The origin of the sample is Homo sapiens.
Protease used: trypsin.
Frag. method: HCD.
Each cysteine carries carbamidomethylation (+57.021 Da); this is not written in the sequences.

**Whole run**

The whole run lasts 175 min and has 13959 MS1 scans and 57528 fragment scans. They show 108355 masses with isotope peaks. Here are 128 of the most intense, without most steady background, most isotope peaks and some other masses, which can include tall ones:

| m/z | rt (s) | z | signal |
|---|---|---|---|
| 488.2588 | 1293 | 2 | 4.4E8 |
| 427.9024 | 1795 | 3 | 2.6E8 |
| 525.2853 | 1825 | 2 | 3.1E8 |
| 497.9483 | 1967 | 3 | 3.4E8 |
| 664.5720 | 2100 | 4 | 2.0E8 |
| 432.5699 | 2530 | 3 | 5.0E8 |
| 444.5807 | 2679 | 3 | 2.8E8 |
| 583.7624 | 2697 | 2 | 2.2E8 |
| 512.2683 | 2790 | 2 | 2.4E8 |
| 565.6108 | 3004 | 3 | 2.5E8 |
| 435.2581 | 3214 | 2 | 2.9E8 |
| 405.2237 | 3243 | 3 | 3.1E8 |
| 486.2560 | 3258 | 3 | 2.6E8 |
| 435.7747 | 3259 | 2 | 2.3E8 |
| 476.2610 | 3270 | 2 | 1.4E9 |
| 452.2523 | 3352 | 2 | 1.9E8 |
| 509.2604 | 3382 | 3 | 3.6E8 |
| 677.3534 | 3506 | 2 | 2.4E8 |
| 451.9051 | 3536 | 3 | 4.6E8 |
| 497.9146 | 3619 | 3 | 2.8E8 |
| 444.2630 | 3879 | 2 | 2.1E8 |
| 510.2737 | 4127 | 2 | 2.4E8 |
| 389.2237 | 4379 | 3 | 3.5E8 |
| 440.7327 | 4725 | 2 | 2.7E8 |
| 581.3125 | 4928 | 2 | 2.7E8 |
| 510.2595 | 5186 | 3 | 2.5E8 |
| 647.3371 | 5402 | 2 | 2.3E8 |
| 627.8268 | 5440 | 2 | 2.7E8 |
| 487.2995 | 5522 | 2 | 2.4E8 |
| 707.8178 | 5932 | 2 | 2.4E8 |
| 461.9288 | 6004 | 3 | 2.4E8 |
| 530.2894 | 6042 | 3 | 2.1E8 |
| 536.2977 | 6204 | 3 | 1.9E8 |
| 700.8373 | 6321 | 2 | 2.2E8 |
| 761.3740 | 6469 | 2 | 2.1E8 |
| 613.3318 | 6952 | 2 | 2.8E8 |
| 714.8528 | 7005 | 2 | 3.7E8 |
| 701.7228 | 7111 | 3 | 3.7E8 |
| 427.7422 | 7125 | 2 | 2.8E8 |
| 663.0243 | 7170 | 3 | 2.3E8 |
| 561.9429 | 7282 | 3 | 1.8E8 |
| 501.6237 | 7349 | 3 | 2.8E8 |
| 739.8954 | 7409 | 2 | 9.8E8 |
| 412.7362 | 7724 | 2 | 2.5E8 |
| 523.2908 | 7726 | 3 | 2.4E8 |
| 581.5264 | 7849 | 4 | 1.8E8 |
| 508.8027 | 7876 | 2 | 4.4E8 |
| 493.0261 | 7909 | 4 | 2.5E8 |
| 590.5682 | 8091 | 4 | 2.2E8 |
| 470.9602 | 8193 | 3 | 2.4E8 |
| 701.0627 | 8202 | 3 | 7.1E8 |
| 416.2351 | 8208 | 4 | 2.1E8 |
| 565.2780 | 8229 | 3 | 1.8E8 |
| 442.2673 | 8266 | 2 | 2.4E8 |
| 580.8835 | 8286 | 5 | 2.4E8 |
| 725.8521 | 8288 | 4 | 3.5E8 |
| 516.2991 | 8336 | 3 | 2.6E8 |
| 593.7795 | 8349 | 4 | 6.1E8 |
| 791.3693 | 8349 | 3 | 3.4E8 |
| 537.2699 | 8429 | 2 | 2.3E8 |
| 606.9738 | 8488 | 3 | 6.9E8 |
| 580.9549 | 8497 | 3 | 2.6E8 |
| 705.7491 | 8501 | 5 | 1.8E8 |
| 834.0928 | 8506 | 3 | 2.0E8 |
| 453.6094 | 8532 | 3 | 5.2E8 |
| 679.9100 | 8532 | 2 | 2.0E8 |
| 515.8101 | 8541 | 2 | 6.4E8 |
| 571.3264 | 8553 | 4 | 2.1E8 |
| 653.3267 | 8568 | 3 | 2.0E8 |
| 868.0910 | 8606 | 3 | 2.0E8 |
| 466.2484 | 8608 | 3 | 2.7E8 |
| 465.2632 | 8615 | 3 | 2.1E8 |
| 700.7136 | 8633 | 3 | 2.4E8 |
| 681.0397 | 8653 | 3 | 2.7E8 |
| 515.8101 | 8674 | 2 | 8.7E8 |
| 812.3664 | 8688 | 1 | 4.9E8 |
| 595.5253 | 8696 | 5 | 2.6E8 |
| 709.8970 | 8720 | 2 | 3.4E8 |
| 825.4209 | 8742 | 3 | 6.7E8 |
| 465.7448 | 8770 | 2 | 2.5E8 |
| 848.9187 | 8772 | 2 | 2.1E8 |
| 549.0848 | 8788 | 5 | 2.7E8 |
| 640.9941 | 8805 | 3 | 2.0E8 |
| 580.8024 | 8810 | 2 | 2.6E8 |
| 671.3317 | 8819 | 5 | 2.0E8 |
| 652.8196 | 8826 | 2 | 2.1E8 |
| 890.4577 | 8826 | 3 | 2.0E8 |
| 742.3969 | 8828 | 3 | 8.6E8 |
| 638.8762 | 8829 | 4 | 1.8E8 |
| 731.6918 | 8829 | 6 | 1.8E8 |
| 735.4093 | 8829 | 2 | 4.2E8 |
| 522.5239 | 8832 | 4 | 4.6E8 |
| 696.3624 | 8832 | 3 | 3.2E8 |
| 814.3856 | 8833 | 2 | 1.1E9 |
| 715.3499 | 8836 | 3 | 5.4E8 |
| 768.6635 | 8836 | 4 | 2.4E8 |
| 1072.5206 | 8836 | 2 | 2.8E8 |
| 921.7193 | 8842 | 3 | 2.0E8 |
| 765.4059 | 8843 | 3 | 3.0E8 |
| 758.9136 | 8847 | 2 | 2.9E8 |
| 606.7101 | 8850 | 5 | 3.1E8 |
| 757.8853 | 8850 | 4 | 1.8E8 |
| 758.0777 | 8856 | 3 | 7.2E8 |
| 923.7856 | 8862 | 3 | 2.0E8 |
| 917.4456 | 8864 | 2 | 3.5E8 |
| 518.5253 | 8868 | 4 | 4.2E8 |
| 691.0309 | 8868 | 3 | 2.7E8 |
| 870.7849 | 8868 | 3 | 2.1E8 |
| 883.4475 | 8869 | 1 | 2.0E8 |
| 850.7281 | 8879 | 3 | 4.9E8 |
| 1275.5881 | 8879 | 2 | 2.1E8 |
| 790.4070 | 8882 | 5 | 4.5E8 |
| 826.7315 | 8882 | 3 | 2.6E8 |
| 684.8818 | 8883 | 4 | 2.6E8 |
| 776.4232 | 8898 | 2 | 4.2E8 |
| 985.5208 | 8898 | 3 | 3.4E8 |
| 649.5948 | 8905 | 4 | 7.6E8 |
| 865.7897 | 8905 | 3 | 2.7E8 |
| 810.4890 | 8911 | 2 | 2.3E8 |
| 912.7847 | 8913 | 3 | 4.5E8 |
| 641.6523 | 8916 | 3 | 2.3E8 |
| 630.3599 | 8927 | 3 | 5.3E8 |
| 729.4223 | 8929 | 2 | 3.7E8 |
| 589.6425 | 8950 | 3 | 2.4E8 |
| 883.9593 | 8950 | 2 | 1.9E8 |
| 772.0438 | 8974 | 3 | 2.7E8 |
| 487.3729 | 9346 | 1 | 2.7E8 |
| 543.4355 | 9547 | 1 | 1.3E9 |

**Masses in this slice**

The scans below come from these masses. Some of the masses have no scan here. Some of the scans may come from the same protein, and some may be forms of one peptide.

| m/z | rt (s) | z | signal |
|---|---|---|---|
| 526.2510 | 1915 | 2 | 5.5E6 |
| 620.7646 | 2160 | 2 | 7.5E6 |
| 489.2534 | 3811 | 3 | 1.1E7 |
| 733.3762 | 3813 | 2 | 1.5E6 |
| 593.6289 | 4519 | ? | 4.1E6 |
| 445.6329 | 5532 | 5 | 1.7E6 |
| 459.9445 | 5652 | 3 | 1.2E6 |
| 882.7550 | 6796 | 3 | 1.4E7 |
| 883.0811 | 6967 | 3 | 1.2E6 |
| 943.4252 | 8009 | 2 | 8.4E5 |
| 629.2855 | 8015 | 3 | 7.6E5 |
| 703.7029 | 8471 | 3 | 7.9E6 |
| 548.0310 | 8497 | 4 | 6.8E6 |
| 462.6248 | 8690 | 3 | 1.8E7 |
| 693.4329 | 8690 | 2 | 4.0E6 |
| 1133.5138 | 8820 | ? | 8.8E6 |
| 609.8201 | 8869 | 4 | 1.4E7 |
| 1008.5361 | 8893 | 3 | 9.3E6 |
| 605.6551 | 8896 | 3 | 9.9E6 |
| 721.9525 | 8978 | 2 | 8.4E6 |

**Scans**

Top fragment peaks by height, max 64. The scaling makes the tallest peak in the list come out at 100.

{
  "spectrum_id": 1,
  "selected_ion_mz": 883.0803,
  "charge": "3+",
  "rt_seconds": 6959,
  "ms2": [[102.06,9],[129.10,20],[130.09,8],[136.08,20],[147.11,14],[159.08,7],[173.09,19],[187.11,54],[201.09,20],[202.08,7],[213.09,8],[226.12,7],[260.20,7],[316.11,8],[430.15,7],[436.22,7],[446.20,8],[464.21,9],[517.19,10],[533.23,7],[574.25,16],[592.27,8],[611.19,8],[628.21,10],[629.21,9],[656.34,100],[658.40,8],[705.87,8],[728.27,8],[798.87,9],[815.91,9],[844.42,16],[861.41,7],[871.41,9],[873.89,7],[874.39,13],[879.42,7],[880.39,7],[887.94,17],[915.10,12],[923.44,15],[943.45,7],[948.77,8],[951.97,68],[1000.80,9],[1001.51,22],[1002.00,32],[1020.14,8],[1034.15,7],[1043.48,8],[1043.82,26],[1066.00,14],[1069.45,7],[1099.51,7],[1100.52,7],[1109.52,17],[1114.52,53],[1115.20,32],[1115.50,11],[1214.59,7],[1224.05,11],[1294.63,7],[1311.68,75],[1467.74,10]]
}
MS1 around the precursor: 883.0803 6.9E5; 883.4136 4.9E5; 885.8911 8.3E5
What each peak is:
y12++: 656.34
y12+: 1311.68
y19++: 951.97
y20++ isotope: 1002.00
y20++: 1001.51
b2+: 201.09
y1-H2O+: 129.10
Y immonium: 136.08
a2+: 173.09
y17++: 887.94
y16++: 844.42
y1+: 147.11
b6-H2O+: 628.21
b5+: 517.19
y15++: 815.91
b6-NH3+: 629.21
E immonium: 102.06
b7-NH3+: 728.27
b3+: 316.11
y6+: 658.40
y1-NH3+: 130.09
y13++: 705.87
y19-NH3++: 943.45
y22-H2O++: 1100.52
y2+: 260.20
int NS: 202.08
b4+: 430.15
int AS: 159.08
y17-NH3++: 879.42
Match: AEN(+0.98)NSEVGASGYGVPGPTWDRGANLK (fairly confident, 90%); or AENN(+0.98)SEVGASGYGVPGPTWDRGANLK (doubtful, 10%)
The peaks do not settle the modification site.
Source protein: ATP-dependent RNA helicase A (DHX9, Q08211)

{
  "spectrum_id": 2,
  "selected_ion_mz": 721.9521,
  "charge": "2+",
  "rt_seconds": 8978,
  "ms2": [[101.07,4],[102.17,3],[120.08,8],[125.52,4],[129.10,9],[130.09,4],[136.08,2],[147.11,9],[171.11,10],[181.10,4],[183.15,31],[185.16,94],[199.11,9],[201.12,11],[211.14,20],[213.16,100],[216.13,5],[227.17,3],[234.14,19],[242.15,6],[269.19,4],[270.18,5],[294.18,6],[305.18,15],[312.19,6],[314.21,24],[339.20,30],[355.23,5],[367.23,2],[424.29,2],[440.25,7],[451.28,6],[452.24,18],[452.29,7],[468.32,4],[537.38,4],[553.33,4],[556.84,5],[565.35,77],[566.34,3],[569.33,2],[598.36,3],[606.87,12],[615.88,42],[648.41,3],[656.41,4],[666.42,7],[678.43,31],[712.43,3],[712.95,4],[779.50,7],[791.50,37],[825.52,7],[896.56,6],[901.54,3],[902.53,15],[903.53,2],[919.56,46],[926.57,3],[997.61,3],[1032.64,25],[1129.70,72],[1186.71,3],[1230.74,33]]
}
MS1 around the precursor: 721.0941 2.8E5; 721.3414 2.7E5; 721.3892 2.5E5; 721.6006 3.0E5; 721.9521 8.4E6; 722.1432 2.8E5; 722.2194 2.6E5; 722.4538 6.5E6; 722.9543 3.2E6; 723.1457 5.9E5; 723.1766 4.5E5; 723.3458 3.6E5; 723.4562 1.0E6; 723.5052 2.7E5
What each peak is:
b2+: 213.16
a2+: 185.16
y10++: 565.35
y10+: 1129.70
y8+: 919.56
y11++: 615.88
y7+: 791.50
y11+: 1230.74
int PL-CO: 183.15
int PLQ: 339.20
y9+: 1032.64
b3+: 314.21
int PL: 211.14
y2+: 234.14
y3+: 305.18
y8-NH3+: 902.53
y11-H2O++: 606.87
int VT: 201.12
int TP-CO: 171.11
y1+: 147.11
int TP: 199.11
y1-H2O+: 129.10
F immonium: 120.08
int TPLQ: 440.25
int TPL-H2O: 294.18
int LQ: 242.15
int TPL: 312.19
int LQL: 355.23
y2-H2O+: 216.13
y10-NH3++: 556.84
int TP-H2O: 181.10
prec-H2O++: 712.95
y1-NH3+: 130.09
Q immonium: 101.07
y12-H2O++: 656.41
int LQLL: 468.32
y8-H2O+: 901.54
int LL: 227.17
Match: LVTPLQLLLFASK (confident, 99%)
Source protein: ATP-dependent RNA helicase A (DHX9, Q08211)

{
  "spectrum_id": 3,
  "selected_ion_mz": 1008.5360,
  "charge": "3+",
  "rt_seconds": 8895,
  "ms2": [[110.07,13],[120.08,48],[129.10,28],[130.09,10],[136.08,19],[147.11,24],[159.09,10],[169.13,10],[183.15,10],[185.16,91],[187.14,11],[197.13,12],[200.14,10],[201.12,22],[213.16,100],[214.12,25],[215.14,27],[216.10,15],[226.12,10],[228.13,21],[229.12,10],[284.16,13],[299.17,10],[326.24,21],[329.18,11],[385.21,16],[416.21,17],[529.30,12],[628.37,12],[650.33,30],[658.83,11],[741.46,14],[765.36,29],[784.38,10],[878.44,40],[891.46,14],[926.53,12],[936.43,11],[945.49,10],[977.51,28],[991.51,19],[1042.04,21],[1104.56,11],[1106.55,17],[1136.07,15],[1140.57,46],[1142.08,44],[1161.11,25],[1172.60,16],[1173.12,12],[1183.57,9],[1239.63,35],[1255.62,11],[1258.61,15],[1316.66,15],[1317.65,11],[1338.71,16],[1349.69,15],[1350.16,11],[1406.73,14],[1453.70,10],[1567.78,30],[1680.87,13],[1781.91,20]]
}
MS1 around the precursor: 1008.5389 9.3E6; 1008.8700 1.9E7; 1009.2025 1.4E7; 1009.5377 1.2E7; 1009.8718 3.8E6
What each peak is:
b2+: 213.16
a2+: 185.16
y9+: 1140.57
y20++: 1142.08
y7+: 878.44
y10+: 1239.63
y5+: 650.33
y13+: 1567.78
y6+: 765.36
y8+: 977.51
y1-H2O+: 129.10
int IT: 215.14
y1+: 147.11
int LS: 201.12
int NI: 228.13
y18++: 1042.04
b3+: 326.24
y15+: 1781.91
y17++: 991.51
Y immonium: 136.08
int LSTN: 416.21
y19++: 1106.55
y11+: 1338.71
int TN: 216.10
y24++: 1349.69
y15++: 891.46
b7+: 741.46
y14+: 1680.87
b6+: 628.37
int IT-H2O: 197.13
int IT-CO: 187.14
int TNI: 329.18
y1-NH3+: 130.09
int NIA: 299.17
int NI-CO: 200.14
y13++: 784.38
int ID: 229.12
Match: VILSTNIAETSITINDVVYVIDSCKQK (confident, 99%)
Source protein: ATP-dependent RNA helicase A (DHX9, Q08211)

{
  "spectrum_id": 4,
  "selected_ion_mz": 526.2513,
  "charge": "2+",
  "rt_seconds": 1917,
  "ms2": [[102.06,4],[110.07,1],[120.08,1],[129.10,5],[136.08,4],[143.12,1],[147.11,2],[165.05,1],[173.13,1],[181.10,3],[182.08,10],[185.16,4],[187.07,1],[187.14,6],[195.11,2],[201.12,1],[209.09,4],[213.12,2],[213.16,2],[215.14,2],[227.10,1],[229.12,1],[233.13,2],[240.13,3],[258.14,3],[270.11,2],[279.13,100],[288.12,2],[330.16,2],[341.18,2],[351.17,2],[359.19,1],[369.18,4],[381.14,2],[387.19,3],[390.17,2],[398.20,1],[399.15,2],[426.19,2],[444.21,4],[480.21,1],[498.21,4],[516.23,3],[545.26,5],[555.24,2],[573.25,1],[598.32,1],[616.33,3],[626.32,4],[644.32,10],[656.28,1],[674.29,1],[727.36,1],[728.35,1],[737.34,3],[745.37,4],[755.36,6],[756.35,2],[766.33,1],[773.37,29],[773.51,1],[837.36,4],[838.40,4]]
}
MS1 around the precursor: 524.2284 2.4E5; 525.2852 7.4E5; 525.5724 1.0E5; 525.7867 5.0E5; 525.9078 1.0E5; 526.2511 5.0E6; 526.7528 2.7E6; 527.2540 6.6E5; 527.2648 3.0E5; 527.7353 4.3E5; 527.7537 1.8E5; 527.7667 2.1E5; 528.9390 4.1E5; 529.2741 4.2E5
What each peak is:
y2+: 279.13
b7+: 773.37
y1+: 182.08
b6+: 644.32
b7-H2O+: 755.36
b5+: 545.26
a7+: 745.37
int EP-H2O: 209.09
E immonium: 102.06
Y immonium: 136.08
b4+: 444.21
b6-H2O+: 626.32
b2+: 258.14
a6+: 616.33
b7++: 387.19
b2-H2O+: 240.13
b4-H2O+: 426.19
int GET-H2O: 270.11
y3-H2O+: 390.17
int ETV: 330.16
int GET: 288.12
int TV: 201.12
int VE: 229.12
int TV-CO: 173.13
int EG: 187.07
int EP: 227.10
Match: KEGETVEPY (confident, 99%)
Source protein: ATP-dependent RNA helicase A (DHX9, Q08211)

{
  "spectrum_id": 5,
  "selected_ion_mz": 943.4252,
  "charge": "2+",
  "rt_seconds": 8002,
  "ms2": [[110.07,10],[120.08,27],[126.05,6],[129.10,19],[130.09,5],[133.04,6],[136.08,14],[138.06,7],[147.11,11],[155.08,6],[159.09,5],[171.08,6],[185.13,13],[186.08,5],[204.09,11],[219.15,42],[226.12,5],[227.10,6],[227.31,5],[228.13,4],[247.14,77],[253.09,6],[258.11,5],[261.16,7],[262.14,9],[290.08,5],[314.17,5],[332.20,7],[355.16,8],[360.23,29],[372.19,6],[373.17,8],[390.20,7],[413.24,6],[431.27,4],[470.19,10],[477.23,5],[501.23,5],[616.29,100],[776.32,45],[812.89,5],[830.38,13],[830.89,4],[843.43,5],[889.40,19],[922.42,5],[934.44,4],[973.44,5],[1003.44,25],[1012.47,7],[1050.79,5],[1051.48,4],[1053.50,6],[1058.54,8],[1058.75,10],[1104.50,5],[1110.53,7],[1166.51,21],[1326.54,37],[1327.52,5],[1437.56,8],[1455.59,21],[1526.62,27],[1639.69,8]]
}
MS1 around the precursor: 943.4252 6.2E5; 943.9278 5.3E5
What each peak is:
y5+: 616.29
b2+: 247.14
y6+: 776.32
a2+: 219.15
y10+: 1326.54
b3+: 360.23
y12+: 1526.62
F immonium: 120.08
y8+: 1003.44
y11+: 1455.59
y9+: 1166.51
y1-H2O+: 129.10
y7+: 889.40
Y immonium: 136.08
int LA: 185.13
y1+: 147.11
int PEQD: 470.19
y2+: 262.14
int PEQ: 355.16
y3-NH3+: 373.17
y11-H2O+: 1437.56
y13+: 1639.69
int FL: 261.16
int FLA: 332.20
y3+: 390.20
b9+: 1110.53
int PE: 227.10
y3-H2O+: 372.19
C(cam) immonium: 133.04
int LAE: 314.17
y1-NH3+: 130.09
int EQ: 258.11
int EC: 290.08
y4-H2O+: 501.23
int NL: 228.13
b4+: 431.27
Match: VFLAECYNLCPEQDK (confident, 99%)
Source protein: BDNF/NT-3 growth factors receptor (NTRK2, Q16620)

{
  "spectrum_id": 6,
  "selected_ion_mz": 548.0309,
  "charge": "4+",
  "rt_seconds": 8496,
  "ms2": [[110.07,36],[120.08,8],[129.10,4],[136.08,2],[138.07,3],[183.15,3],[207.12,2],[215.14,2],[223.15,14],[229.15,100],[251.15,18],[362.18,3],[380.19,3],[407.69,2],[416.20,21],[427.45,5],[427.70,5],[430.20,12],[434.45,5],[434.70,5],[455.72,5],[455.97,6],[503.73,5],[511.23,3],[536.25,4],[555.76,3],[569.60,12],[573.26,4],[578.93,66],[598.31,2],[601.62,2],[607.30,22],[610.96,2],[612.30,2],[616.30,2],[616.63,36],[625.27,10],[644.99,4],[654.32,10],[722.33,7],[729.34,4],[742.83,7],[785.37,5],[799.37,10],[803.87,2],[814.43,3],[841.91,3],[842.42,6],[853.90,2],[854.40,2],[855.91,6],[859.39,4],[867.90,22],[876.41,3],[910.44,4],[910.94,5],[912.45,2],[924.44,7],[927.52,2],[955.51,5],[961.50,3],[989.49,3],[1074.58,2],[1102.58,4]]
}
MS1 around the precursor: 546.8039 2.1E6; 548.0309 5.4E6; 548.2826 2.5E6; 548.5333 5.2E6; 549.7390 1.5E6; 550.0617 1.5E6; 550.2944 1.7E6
What each peak is:
y2+: 229.15
b14+++: 578.93
H immonium: 110.07
b15+++: 616.63
b14++: 867.90
b2+: 251.15
a2+: 223.15
b7++: 430.20
b5+: 625.27
b16+++: 654.32
F immonium: 120.08
b15++: 924.44
b6+: 722.33
b8++: 503.73
b7+: 859.39
b13+++: 536.25
b3-H2O+: 362.18
b4+: 511.23
b3+: 380.19
b13++: 803.87
Y immonium: 136.08
Match: HLEMNPHFGSHRYQILPL (confident, 99%)
Source protein: ATP-dependent RNA helicase A (DHX9, Q08211)

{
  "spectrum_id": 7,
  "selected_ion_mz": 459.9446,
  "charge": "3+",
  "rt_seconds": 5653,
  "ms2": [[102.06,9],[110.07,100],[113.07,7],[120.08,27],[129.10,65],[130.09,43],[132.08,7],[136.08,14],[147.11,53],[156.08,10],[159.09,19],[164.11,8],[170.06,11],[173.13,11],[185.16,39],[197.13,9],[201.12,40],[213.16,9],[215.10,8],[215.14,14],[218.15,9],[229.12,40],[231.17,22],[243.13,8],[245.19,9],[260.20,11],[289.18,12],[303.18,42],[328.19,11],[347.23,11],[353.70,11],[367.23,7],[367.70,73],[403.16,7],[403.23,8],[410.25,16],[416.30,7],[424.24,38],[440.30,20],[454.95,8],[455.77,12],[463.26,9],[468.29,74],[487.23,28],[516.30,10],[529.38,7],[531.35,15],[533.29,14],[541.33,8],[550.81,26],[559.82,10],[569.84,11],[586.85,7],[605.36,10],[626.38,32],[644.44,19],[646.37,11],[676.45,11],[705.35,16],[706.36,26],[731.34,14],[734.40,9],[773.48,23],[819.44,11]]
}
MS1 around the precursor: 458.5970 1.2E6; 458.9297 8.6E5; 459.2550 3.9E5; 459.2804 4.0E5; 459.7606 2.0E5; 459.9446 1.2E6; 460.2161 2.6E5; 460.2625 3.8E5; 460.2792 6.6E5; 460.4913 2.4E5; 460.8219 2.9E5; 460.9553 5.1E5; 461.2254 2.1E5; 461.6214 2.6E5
What each peak is:
H immonium: 110.07
b4+: 468.29
b6++: 367.70
y1-H2O+: 129.10
y1+: 147.11
y1-NH3+: 130.09
b5++: 303.18
int LS: 201.12
b7++: 424.24
b10-H2O++: 550.81
y7+: 773.48
a4+: 440.30
y6+: 644.44
y5+: 531.35
int EI-CO: 215.14
y8++: 455.77
int LS-CO: 173.13
y3+: 347.23
y2+: 260.20
b9++: 516.30
b10++: 559.82
E immonium: 102.06
b6+: 734.40
int EI: 243.13
Match: RTPLHEIALSIK (confident, 99%)
Source protein: ATP-dependent RNA helicase A (DHX9, Q08211)

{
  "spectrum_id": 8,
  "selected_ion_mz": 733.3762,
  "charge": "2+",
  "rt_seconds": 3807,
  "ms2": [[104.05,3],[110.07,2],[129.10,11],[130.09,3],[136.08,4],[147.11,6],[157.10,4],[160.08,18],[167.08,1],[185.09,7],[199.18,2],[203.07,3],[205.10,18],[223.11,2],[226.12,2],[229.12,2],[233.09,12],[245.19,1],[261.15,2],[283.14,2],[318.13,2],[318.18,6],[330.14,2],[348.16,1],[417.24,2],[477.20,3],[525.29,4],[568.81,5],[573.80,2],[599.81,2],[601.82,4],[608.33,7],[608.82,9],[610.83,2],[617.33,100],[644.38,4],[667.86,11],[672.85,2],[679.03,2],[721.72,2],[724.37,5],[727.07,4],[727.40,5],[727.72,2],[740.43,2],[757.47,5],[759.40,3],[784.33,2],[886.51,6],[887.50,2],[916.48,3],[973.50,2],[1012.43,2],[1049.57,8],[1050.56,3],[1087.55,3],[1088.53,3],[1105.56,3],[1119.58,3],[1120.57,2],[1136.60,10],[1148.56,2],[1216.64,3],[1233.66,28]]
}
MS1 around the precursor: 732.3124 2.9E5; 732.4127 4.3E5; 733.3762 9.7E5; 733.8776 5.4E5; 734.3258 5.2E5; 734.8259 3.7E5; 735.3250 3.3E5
What each peak is:
y11++: 617.33
y11+: 1233.66
a2+: 205.10
b2+: 233.09
y1-H2O+: 129.10
y12++: 667.86
y10+: 1136.60
y11-NH3++: 608.82
y9+: 1049.57
int PS: 185.09
y11-H2O++: 608.33
y3+: 318.18
y1+: 147.11
y8+: 886.51
y7+: 757.47
prec-H2O++: 724.37
y10++: 568.81
int VG: 157.10
Y immonium: 136.08
y6+: 644.38
y9++: 525.29
int PSYE: 477.20
y10-NH3+: 1119.58
y1-NH3+: 130.09
M immonium: 104.05
y11-NH3+: 1216.64
y4+: 417.24
y2+: 261.15
b3+: 330.14
int PS-H2O: 167.08
int PSY: 348.16
Match: MTPSYEIRAVGNK (confident, 99%)
Source protein: ATP-dependent RNA helicase A (DHX9, Q08211)

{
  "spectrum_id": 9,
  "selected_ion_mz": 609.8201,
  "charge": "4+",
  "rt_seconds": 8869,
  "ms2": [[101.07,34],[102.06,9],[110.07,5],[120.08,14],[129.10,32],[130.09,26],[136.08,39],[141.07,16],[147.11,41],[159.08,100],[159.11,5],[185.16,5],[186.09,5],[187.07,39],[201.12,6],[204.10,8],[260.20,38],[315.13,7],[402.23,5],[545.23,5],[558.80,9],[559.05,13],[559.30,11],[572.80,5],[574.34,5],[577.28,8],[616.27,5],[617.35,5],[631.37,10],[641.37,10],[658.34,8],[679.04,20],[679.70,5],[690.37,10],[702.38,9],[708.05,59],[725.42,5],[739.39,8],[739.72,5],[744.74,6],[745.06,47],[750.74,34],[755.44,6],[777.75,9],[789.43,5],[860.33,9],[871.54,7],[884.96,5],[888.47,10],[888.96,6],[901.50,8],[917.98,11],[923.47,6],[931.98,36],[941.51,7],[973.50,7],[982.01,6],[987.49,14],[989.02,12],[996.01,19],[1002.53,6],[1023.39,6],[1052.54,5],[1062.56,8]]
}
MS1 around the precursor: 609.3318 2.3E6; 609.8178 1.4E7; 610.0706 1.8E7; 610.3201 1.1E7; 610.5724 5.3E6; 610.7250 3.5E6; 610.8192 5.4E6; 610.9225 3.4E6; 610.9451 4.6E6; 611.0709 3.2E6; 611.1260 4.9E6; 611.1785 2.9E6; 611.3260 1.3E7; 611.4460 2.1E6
What each peak is:
a2+: 159.08
y18+++: 708.05
y1+: 147.11
b2+: 187.07
Y immonium: 136.08
y2+: 260.20
y19+++: 750.74
Q immonium: 101.07
y1-H2O+: 129.10
y1-NH3+: 130.09
y17+++: 679.04
F immonium: 120.08
y10++: 631.37
E immonium: 102.06
y7+: 871.54
b3+: 315.13
y6-NH3+: 755.44
y9++: 574.34
y15+++: 617.35
int NA: 186.09
Match: DAQSNAARDFVNYLVRINEIK (fairly confident, 90%)
Source protein: ATP-dependent RNA helicase A (DHX9, Q08211)

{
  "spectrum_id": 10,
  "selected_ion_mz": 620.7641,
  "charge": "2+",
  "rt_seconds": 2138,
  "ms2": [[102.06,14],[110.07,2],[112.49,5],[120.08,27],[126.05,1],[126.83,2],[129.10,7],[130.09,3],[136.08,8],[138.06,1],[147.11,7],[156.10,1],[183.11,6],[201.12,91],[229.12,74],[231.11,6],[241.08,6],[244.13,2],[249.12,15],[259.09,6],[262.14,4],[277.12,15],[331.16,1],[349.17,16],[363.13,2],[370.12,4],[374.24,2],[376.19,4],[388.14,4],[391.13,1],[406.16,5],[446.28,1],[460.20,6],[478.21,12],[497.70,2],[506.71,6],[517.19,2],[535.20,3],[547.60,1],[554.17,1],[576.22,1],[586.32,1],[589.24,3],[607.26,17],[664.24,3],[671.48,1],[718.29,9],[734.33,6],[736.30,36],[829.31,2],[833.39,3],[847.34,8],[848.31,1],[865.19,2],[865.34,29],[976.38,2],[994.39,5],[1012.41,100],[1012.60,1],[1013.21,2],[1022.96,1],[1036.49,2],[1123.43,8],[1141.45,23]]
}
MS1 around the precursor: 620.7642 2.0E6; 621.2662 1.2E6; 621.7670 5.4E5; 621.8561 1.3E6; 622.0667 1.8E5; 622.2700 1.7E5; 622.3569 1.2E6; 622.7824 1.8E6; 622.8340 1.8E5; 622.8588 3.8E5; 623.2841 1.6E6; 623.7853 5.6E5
What each peak is:
y8+: 1012.41
a2+: 201.12
b2+: 229.12
y6+: 736.30
y7+: 865.34
F immonium: 120.08
y9+: 1141.45
y5+: 607.26
y3+: 349.17
int EF-CO: 249.12
int EF: 277.12
E immonium: 102.06
y4+: 478.21
y6-H2O+: 718.29
y9-H2O+: 1123.43
y7-H2O+: 847.34
y1-H2O+: 129.10
y1+: 147.11
y4-H2O+: 460.20
y8++: 506.71
int EE: 259.09
int EE-H2O: 241.08
int EFE: 406.16
y8-H2O+: 994.39
y2+: 262.14
b3+: 376.19
y1-NH3+: 130.09
int EFEE: 535.20
y5-H2O+: 589.24
y8-H2O++: 497.70
y2-H2O+: 244.13
y3-H2O+: 331.16
y7-NH3+: 848.31
Match: VEFEEEESDK (confident, 99%)
Source protein: Methylcrotonoyl-CoA carboxylase subunit alpha, mitochondrial (MCCC1, Q96RQ3)

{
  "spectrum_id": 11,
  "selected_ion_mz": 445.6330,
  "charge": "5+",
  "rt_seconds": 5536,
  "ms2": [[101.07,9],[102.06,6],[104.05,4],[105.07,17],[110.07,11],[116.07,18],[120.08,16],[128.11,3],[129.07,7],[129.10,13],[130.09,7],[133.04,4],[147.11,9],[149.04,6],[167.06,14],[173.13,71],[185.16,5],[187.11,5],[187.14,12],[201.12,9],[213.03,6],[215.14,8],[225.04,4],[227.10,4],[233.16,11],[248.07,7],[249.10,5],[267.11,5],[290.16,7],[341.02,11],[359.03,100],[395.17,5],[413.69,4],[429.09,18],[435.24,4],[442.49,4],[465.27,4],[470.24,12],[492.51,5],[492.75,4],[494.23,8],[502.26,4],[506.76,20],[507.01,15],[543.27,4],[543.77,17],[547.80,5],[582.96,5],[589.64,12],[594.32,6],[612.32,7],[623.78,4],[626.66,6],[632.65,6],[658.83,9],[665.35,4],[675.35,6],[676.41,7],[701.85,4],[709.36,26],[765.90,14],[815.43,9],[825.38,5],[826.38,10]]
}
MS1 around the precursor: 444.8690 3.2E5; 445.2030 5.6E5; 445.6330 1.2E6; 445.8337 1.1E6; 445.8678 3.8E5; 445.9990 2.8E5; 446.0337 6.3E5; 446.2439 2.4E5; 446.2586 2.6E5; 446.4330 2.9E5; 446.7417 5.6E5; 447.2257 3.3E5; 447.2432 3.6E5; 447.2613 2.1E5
What each peak is:
a2+: 173.13
y11++: 709.36
y12++: 765.90
y1-H2O+: 129.10
y14+++: 589.64
H immonium: 110.07
b2+: 201.12
y10++: 658.83
y13++: 815.43
y1+: 147.11
y1-NH3+: 130.09
E immonium: 102.06
y17+++: 675.35
y15+++: 632.65
y9++: 594.32
M immonium: 104.05
y7++: 465.27
Match: SLGAEHVITEEELRRPEMK (confident, 99%)
Source protein: Enoyl-[acyl-carrier-protein] reductase, mitochondrial (MECR, Q9BV79)

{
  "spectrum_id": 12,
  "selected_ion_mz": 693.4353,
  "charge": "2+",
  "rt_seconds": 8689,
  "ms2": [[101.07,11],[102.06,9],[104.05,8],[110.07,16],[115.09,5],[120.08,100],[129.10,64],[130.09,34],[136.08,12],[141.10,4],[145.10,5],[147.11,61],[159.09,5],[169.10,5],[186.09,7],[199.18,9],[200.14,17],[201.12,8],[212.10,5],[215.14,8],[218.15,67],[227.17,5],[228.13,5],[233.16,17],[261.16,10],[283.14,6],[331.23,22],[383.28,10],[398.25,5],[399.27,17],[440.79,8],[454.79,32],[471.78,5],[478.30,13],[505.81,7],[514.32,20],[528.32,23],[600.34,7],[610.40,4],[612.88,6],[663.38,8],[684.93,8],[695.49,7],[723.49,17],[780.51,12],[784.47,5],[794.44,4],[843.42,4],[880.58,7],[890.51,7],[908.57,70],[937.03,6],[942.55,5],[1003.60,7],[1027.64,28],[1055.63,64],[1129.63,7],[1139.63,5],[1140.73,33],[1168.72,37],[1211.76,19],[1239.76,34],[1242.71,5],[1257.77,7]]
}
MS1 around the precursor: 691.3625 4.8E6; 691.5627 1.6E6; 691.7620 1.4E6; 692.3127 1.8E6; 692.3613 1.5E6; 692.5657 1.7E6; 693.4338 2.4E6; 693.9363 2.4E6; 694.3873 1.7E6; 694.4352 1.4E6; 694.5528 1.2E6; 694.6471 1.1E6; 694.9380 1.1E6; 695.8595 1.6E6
What each peak is:
F immonium: 120.08
b9+: 908.57
y2+: 218.15
y1-H2O+: 129.10
b10+: 1055.63
y1+: 147.11
b11+: 1168.72
y1-NH3+: 130.09
b12+: 1239.76
a11+: 1140.73
b9++: 454.79
a10+: 1027.64
b10++: 528.32
y3+: 331.23
a12+: 1211.76
y2-H2O+: 200.14
b7+: 723.49
int FL-CO: 233.16
y4+: 478.30
b8+: 780.51
Q immonium: 101.07
int FL: 261.16
b3+: 383.28
a2+: 199.18
prec-NH3++: 684.93
y2-NH3+: 201.12
y6+: 663.38
int GQ: 186.09
y10+: 1003.60
a7+: 695.49
y9+: 890.51
b2+: 227.17
int LGG: 228.13
b6+: 610.40
Match: LLRLGGIGQFLAK (confident, 99%)
Source protein: ATP-dependent RNA helicase A (DHX9, Q08211)

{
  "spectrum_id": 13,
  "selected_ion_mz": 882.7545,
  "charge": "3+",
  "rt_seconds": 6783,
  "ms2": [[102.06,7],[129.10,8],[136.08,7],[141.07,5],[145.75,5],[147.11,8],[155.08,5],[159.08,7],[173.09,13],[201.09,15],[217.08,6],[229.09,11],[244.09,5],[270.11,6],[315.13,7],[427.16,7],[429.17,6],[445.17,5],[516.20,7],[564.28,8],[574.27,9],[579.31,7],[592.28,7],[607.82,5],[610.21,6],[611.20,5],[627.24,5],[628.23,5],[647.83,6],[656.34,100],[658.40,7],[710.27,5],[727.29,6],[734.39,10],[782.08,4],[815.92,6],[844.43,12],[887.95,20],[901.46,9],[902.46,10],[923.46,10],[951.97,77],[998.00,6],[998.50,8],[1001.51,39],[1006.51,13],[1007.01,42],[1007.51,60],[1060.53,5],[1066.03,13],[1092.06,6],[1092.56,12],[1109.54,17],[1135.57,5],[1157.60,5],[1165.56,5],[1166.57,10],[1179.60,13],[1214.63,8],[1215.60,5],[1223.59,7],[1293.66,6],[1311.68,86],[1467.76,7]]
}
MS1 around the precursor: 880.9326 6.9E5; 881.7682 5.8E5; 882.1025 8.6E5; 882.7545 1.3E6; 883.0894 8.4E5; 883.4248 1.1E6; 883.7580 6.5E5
Compared with scan 1, this peptide measures about 0.98 Da lighter. Recurring here: that scan's y6+, y12+, y12++, y15++, y16++, y17++, y19++ and y20++. Shifted by that mass: scan 1's b3+ to 315.13, b4+ to 429.17, b5+ to 516.20.
What each peak is:
y12++: 656.34
y12+: 1311.68
y19++: 951.97
y20++: 1001.51
y17++: 887.95
y22++: 1109.54
b2+: 201.09
y21++: 1066.03
a2+: 173.09
y16++: 844.43
int NN: 229.09
y14++: 734.39
y18++: 923.46
y23++: 1166.57
y1-H2O+: 129.10
y11+: 1214.63
y1+: 147.11
y10++: 579.31
y6+: 658.40
y24++: 1223.59
y14+: 1467.76
E immonium: 102.06
b3+: 315.13
Y immonium: 136.08
b5+: 516.20
int AS: 159.08
b7-NH3+: 727.29
y12-H2O+: 1293.66
int SE: 217.08
b4+: 429.17
y12-NH3++: 647.83
y15++: 815.92
int AS-H2O: 141.07
y10+: 1157.60
int ENNS: 445.17
int PG: 155.08
y11++: 607.82
b6-H2O+: 627.24
int EN: 244.09
Match: AENNSEVGASGYGVPGPTWDRGANLK (confident, 99%)
Source protein: ATP-dependent RNA helicase A (DHX9, Q08211)

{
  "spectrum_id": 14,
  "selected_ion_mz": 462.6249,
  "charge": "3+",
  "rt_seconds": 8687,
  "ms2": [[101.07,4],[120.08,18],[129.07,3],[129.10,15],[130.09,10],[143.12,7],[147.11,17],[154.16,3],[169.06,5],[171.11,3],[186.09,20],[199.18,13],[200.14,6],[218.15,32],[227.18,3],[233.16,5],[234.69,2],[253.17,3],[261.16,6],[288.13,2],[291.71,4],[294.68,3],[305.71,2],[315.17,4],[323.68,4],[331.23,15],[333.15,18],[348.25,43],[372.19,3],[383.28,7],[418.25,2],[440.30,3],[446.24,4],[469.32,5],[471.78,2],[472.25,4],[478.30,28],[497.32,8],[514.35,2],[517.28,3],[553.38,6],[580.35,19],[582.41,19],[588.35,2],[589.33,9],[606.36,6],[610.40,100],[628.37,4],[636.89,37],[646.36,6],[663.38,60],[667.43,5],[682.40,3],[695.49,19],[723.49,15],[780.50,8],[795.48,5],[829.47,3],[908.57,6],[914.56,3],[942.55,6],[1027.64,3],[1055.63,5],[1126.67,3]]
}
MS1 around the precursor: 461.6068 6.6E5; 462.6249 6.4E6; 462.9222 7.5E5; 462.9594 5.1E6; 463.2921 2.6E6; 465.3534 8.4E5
The same neutral mass as scan 12, at another charge and at about the same time. Shared peaks include scan 12's b8+, b9+, b10+, y1+, y2+, y3+, y4+ and y6+.
What each peak is:
b6+: 610.40
y6+: 663.38
y12++: 636.89
y2+: 218.15
y4+: 478.30
int GQ: 186.09
a7+: 695.49
a6+: 582.41
y11++: 580.35
int GQF: 333.15
F immonium: 120.08
y1+: 147.11
y1-H2O+: 129.10
b7+: 723.49
y3+: 331.23
a2+: 199.18
y1-NH3+: 130.09
y5-NH3+: 589.33
b8+: 780.50
int LG-CO: 143.12
b3+: 383.28
b5+: 553.38
y5+: 606.36
y6-NH3+: 646.36
b9+: 908.57
y2-H2O+: 200.14
int FL: 261.16
b10+: 1055.63
int FL-CO: 233.16
y6-NH3++: 323.68
Q immonium: 101.07
int IGQF: 446.24
int LG: 171.11
b2+: 227.18
a10+: 1027.64
int LRLG: 440.30
b6++: 305.71
Match: LLRLGGIGQFLAK (confident, 99%)
Source protein: ATP-dependent RNA helicase A (DHX9, Q08211)

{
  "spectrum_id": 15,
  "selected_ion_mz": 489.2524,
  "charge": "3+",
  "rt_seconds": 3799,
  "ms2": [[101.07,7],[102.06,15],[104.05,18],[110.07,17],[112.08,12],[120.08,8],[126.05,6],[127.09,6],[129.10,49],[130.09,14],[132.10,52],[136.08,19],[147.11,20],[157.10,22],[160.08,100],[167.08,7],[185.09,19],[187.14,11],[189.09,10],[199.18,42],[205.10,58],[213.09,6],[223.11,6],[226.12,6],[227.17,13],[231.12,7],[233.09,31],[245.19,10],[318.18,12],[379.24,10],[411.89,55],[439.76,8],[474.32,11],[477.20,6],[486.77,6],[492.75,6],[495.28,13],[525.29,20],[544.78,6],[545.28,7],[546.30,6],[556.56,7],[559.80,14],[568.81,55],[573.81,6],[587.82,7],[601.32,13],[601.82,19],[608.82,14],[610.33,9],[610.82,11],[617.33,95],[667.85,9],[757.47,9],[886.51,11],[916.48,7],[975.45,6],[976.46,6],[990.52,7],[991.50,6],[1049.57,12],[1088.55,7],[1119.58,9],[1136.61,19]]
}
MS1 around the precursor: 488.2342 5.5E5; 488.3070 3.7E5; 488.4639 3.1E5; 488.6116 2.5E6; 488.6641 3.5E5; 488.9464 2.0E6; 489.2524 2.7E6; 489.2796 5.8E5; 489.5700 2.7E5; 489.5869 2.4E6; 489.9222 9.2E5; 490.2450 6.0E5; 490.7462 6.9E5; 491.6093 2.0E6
The same neutral mass as scan 8, at another charge and at about the same time. Shared peaks include that scan's y7+, y8+, y9+, y9++, y10+, y10++, y11++ and y12++.
What each peak is:
y11++: 617.33
a2+: 205.10
y11+++: 411.89
y10++: 568.81
y1-H2O+: 129.10
b2+: 233.09
int VG: 157.10
y9++: 525.29
y1+: 147.11
Y immonium: 136.08
y10+: 1136.61
int PS: 185.09
M immonium: 104.05
E immonium: 102.06
y1-NH3+: 130.09
y11-NH3++: 608.82
y10-H2O++: 559.80
y9+: 1049.57
y3+: 318.18
y8+: 886.51
y7++: 379.24
y12++: 667.85
y7+: 757.47
y10-NH3+: 1119.58
int PS-H2O: 167.08
int PSYE: 477.20
Match: MTPSYEIRAVGNK (confident, 99%)
Source protein: ATP-dependent RNA helicase A (DHX9, Q08211)

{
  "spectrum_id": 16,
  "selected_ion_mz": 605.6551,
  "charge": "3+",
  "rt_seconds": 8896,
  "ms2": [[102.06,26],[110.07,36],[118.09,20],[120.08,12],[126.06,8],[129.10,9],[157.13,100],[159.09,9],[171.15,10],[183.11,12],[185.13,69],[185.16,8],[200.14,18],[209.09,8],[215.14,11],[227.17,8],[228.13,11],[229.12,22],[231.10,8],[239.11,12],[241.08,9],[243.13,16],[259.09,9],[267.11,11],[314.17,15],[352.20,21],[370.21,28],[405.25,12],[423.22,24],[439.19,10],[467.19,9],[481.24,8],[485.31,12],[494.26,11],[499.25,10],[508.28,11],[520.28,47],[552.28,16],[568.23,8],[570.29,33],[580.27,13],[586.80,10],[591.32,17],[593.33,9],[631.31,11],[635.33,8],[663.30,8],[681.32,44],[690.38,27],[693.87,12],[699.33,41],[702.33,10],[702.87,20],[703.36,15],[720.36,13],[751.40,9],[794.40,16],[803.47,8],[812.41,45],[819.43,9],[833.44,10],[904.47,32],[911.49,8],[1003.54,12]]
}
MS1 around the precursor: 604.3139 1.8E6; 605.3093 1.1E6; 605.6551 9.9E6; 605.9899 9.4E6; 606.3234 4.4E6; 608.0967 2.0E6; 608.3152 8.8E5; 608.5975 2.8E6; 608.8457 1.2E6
What each peak is:
a2+: 157.13
b2+: 185.13
int PPPLD: 520.28
y7+: 812.41
y6-H2O+: 681.32
y6+: 699.33
H immonium: 110.07
y5+: 570.29
b9+: 904.47
y3+: 370.21
E immonium: 102.06
int PPLD: 423.22
int LD: 229.12
y3-H2O+: 352.20
y13++: 702.87
int PPPLDA: 591.32
y7-H2O+: 794.40
int IE: 243.13
y5-H2O+: 552.28
b3+: 314.17
b10+: 1003.54
y13-H2O++: 693.87
int HT: 239.11
int PPPL: 405.25
b5+: 508.28
int EH: 267.11
y2-H2O+: 215.14
int PPLDA: 494.26
b8+: 833.44
y4+: 499.25
int AEHT: 439.19
int PPLDAV: 593.33
int EAEH: 467.19
y14++: 751.40
y4-H2O+: 481.24
Match: AIEPPPLDAVIEAEHTL (confident, 99%)
Source protein: ATP-dependent RNA helicase A (DHX9, Q08211)

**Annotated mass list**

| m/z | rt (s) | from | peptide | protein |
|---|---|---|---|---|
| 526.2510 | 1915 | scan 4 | KEGETVEPY | DHX9 |
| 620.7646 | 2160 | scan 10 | VEFEEEESDK | MCCC1 |
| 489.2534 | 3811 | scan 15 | MTPSYEIRAVGNK | DHX9 |
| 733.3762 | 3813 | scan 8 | MTPSYEIRAVGNK | DHX9 |
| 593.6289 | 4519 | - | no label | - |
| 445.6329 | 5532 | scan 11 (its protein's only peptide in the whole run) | SLGAEHVITEEELRRPEMK | MECR (rests on one peptide) |
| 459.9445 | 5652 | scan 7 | RTPLHEIALSIK | DHX9 |
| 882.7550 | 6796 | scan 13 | AENNSEVGASGYGVPGPTWDRGANLK | DHX9 |
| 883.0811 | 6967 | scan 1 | AEN(+0.98)NSEVGASGYGVPGPTWDRGANLK (site uncertain) | DHX9 |
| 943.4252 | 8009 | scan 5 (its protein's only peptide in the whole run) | VFLAECYNLCPEQDK | NTRK2 (rests on one peptide) |
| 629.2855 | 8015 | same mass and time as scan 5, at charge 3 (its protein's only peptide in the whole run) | VFLAECYNLCPEQDK | NTRK2 (rests on one peptide) |
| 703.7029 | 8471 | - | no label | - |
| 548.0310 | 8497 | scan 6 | HLEMNPHFGSHRYQILPL | DHX9 |
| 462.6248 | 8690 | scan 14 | LLRLGGIGQFLAK | DHX9 |
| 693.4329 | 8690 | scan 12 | LLRLGGIGQFLAK | DHX9 |
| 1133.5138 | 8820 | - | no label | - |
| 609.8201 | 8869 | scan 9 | DAQSNAARDFVNYLVRINEIK | DHX9 |
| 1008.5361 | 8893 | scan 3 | VILSTNIAETSITINDVVYVIDSCKQK | DHX9 |
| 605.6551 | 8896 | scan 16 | AIEPPPLDAVIEAEHTL | DHX9 |
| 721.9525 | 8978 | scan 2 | LVTPLQLLLFASK | DHX9 |

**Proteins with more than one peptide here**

- Scans 1, 2, 3, 4, 6, 7, 8, 9, 12, 13, 14, 15 and 16: 10 peptides of ATP-dependent RNA helicase A (DHX9, Q08211). These scans cover residues 17-29, 56-76, 121-146, 266-274, 669-686, 709-735, 795-836 and 1061-1073 of its 1270 residues.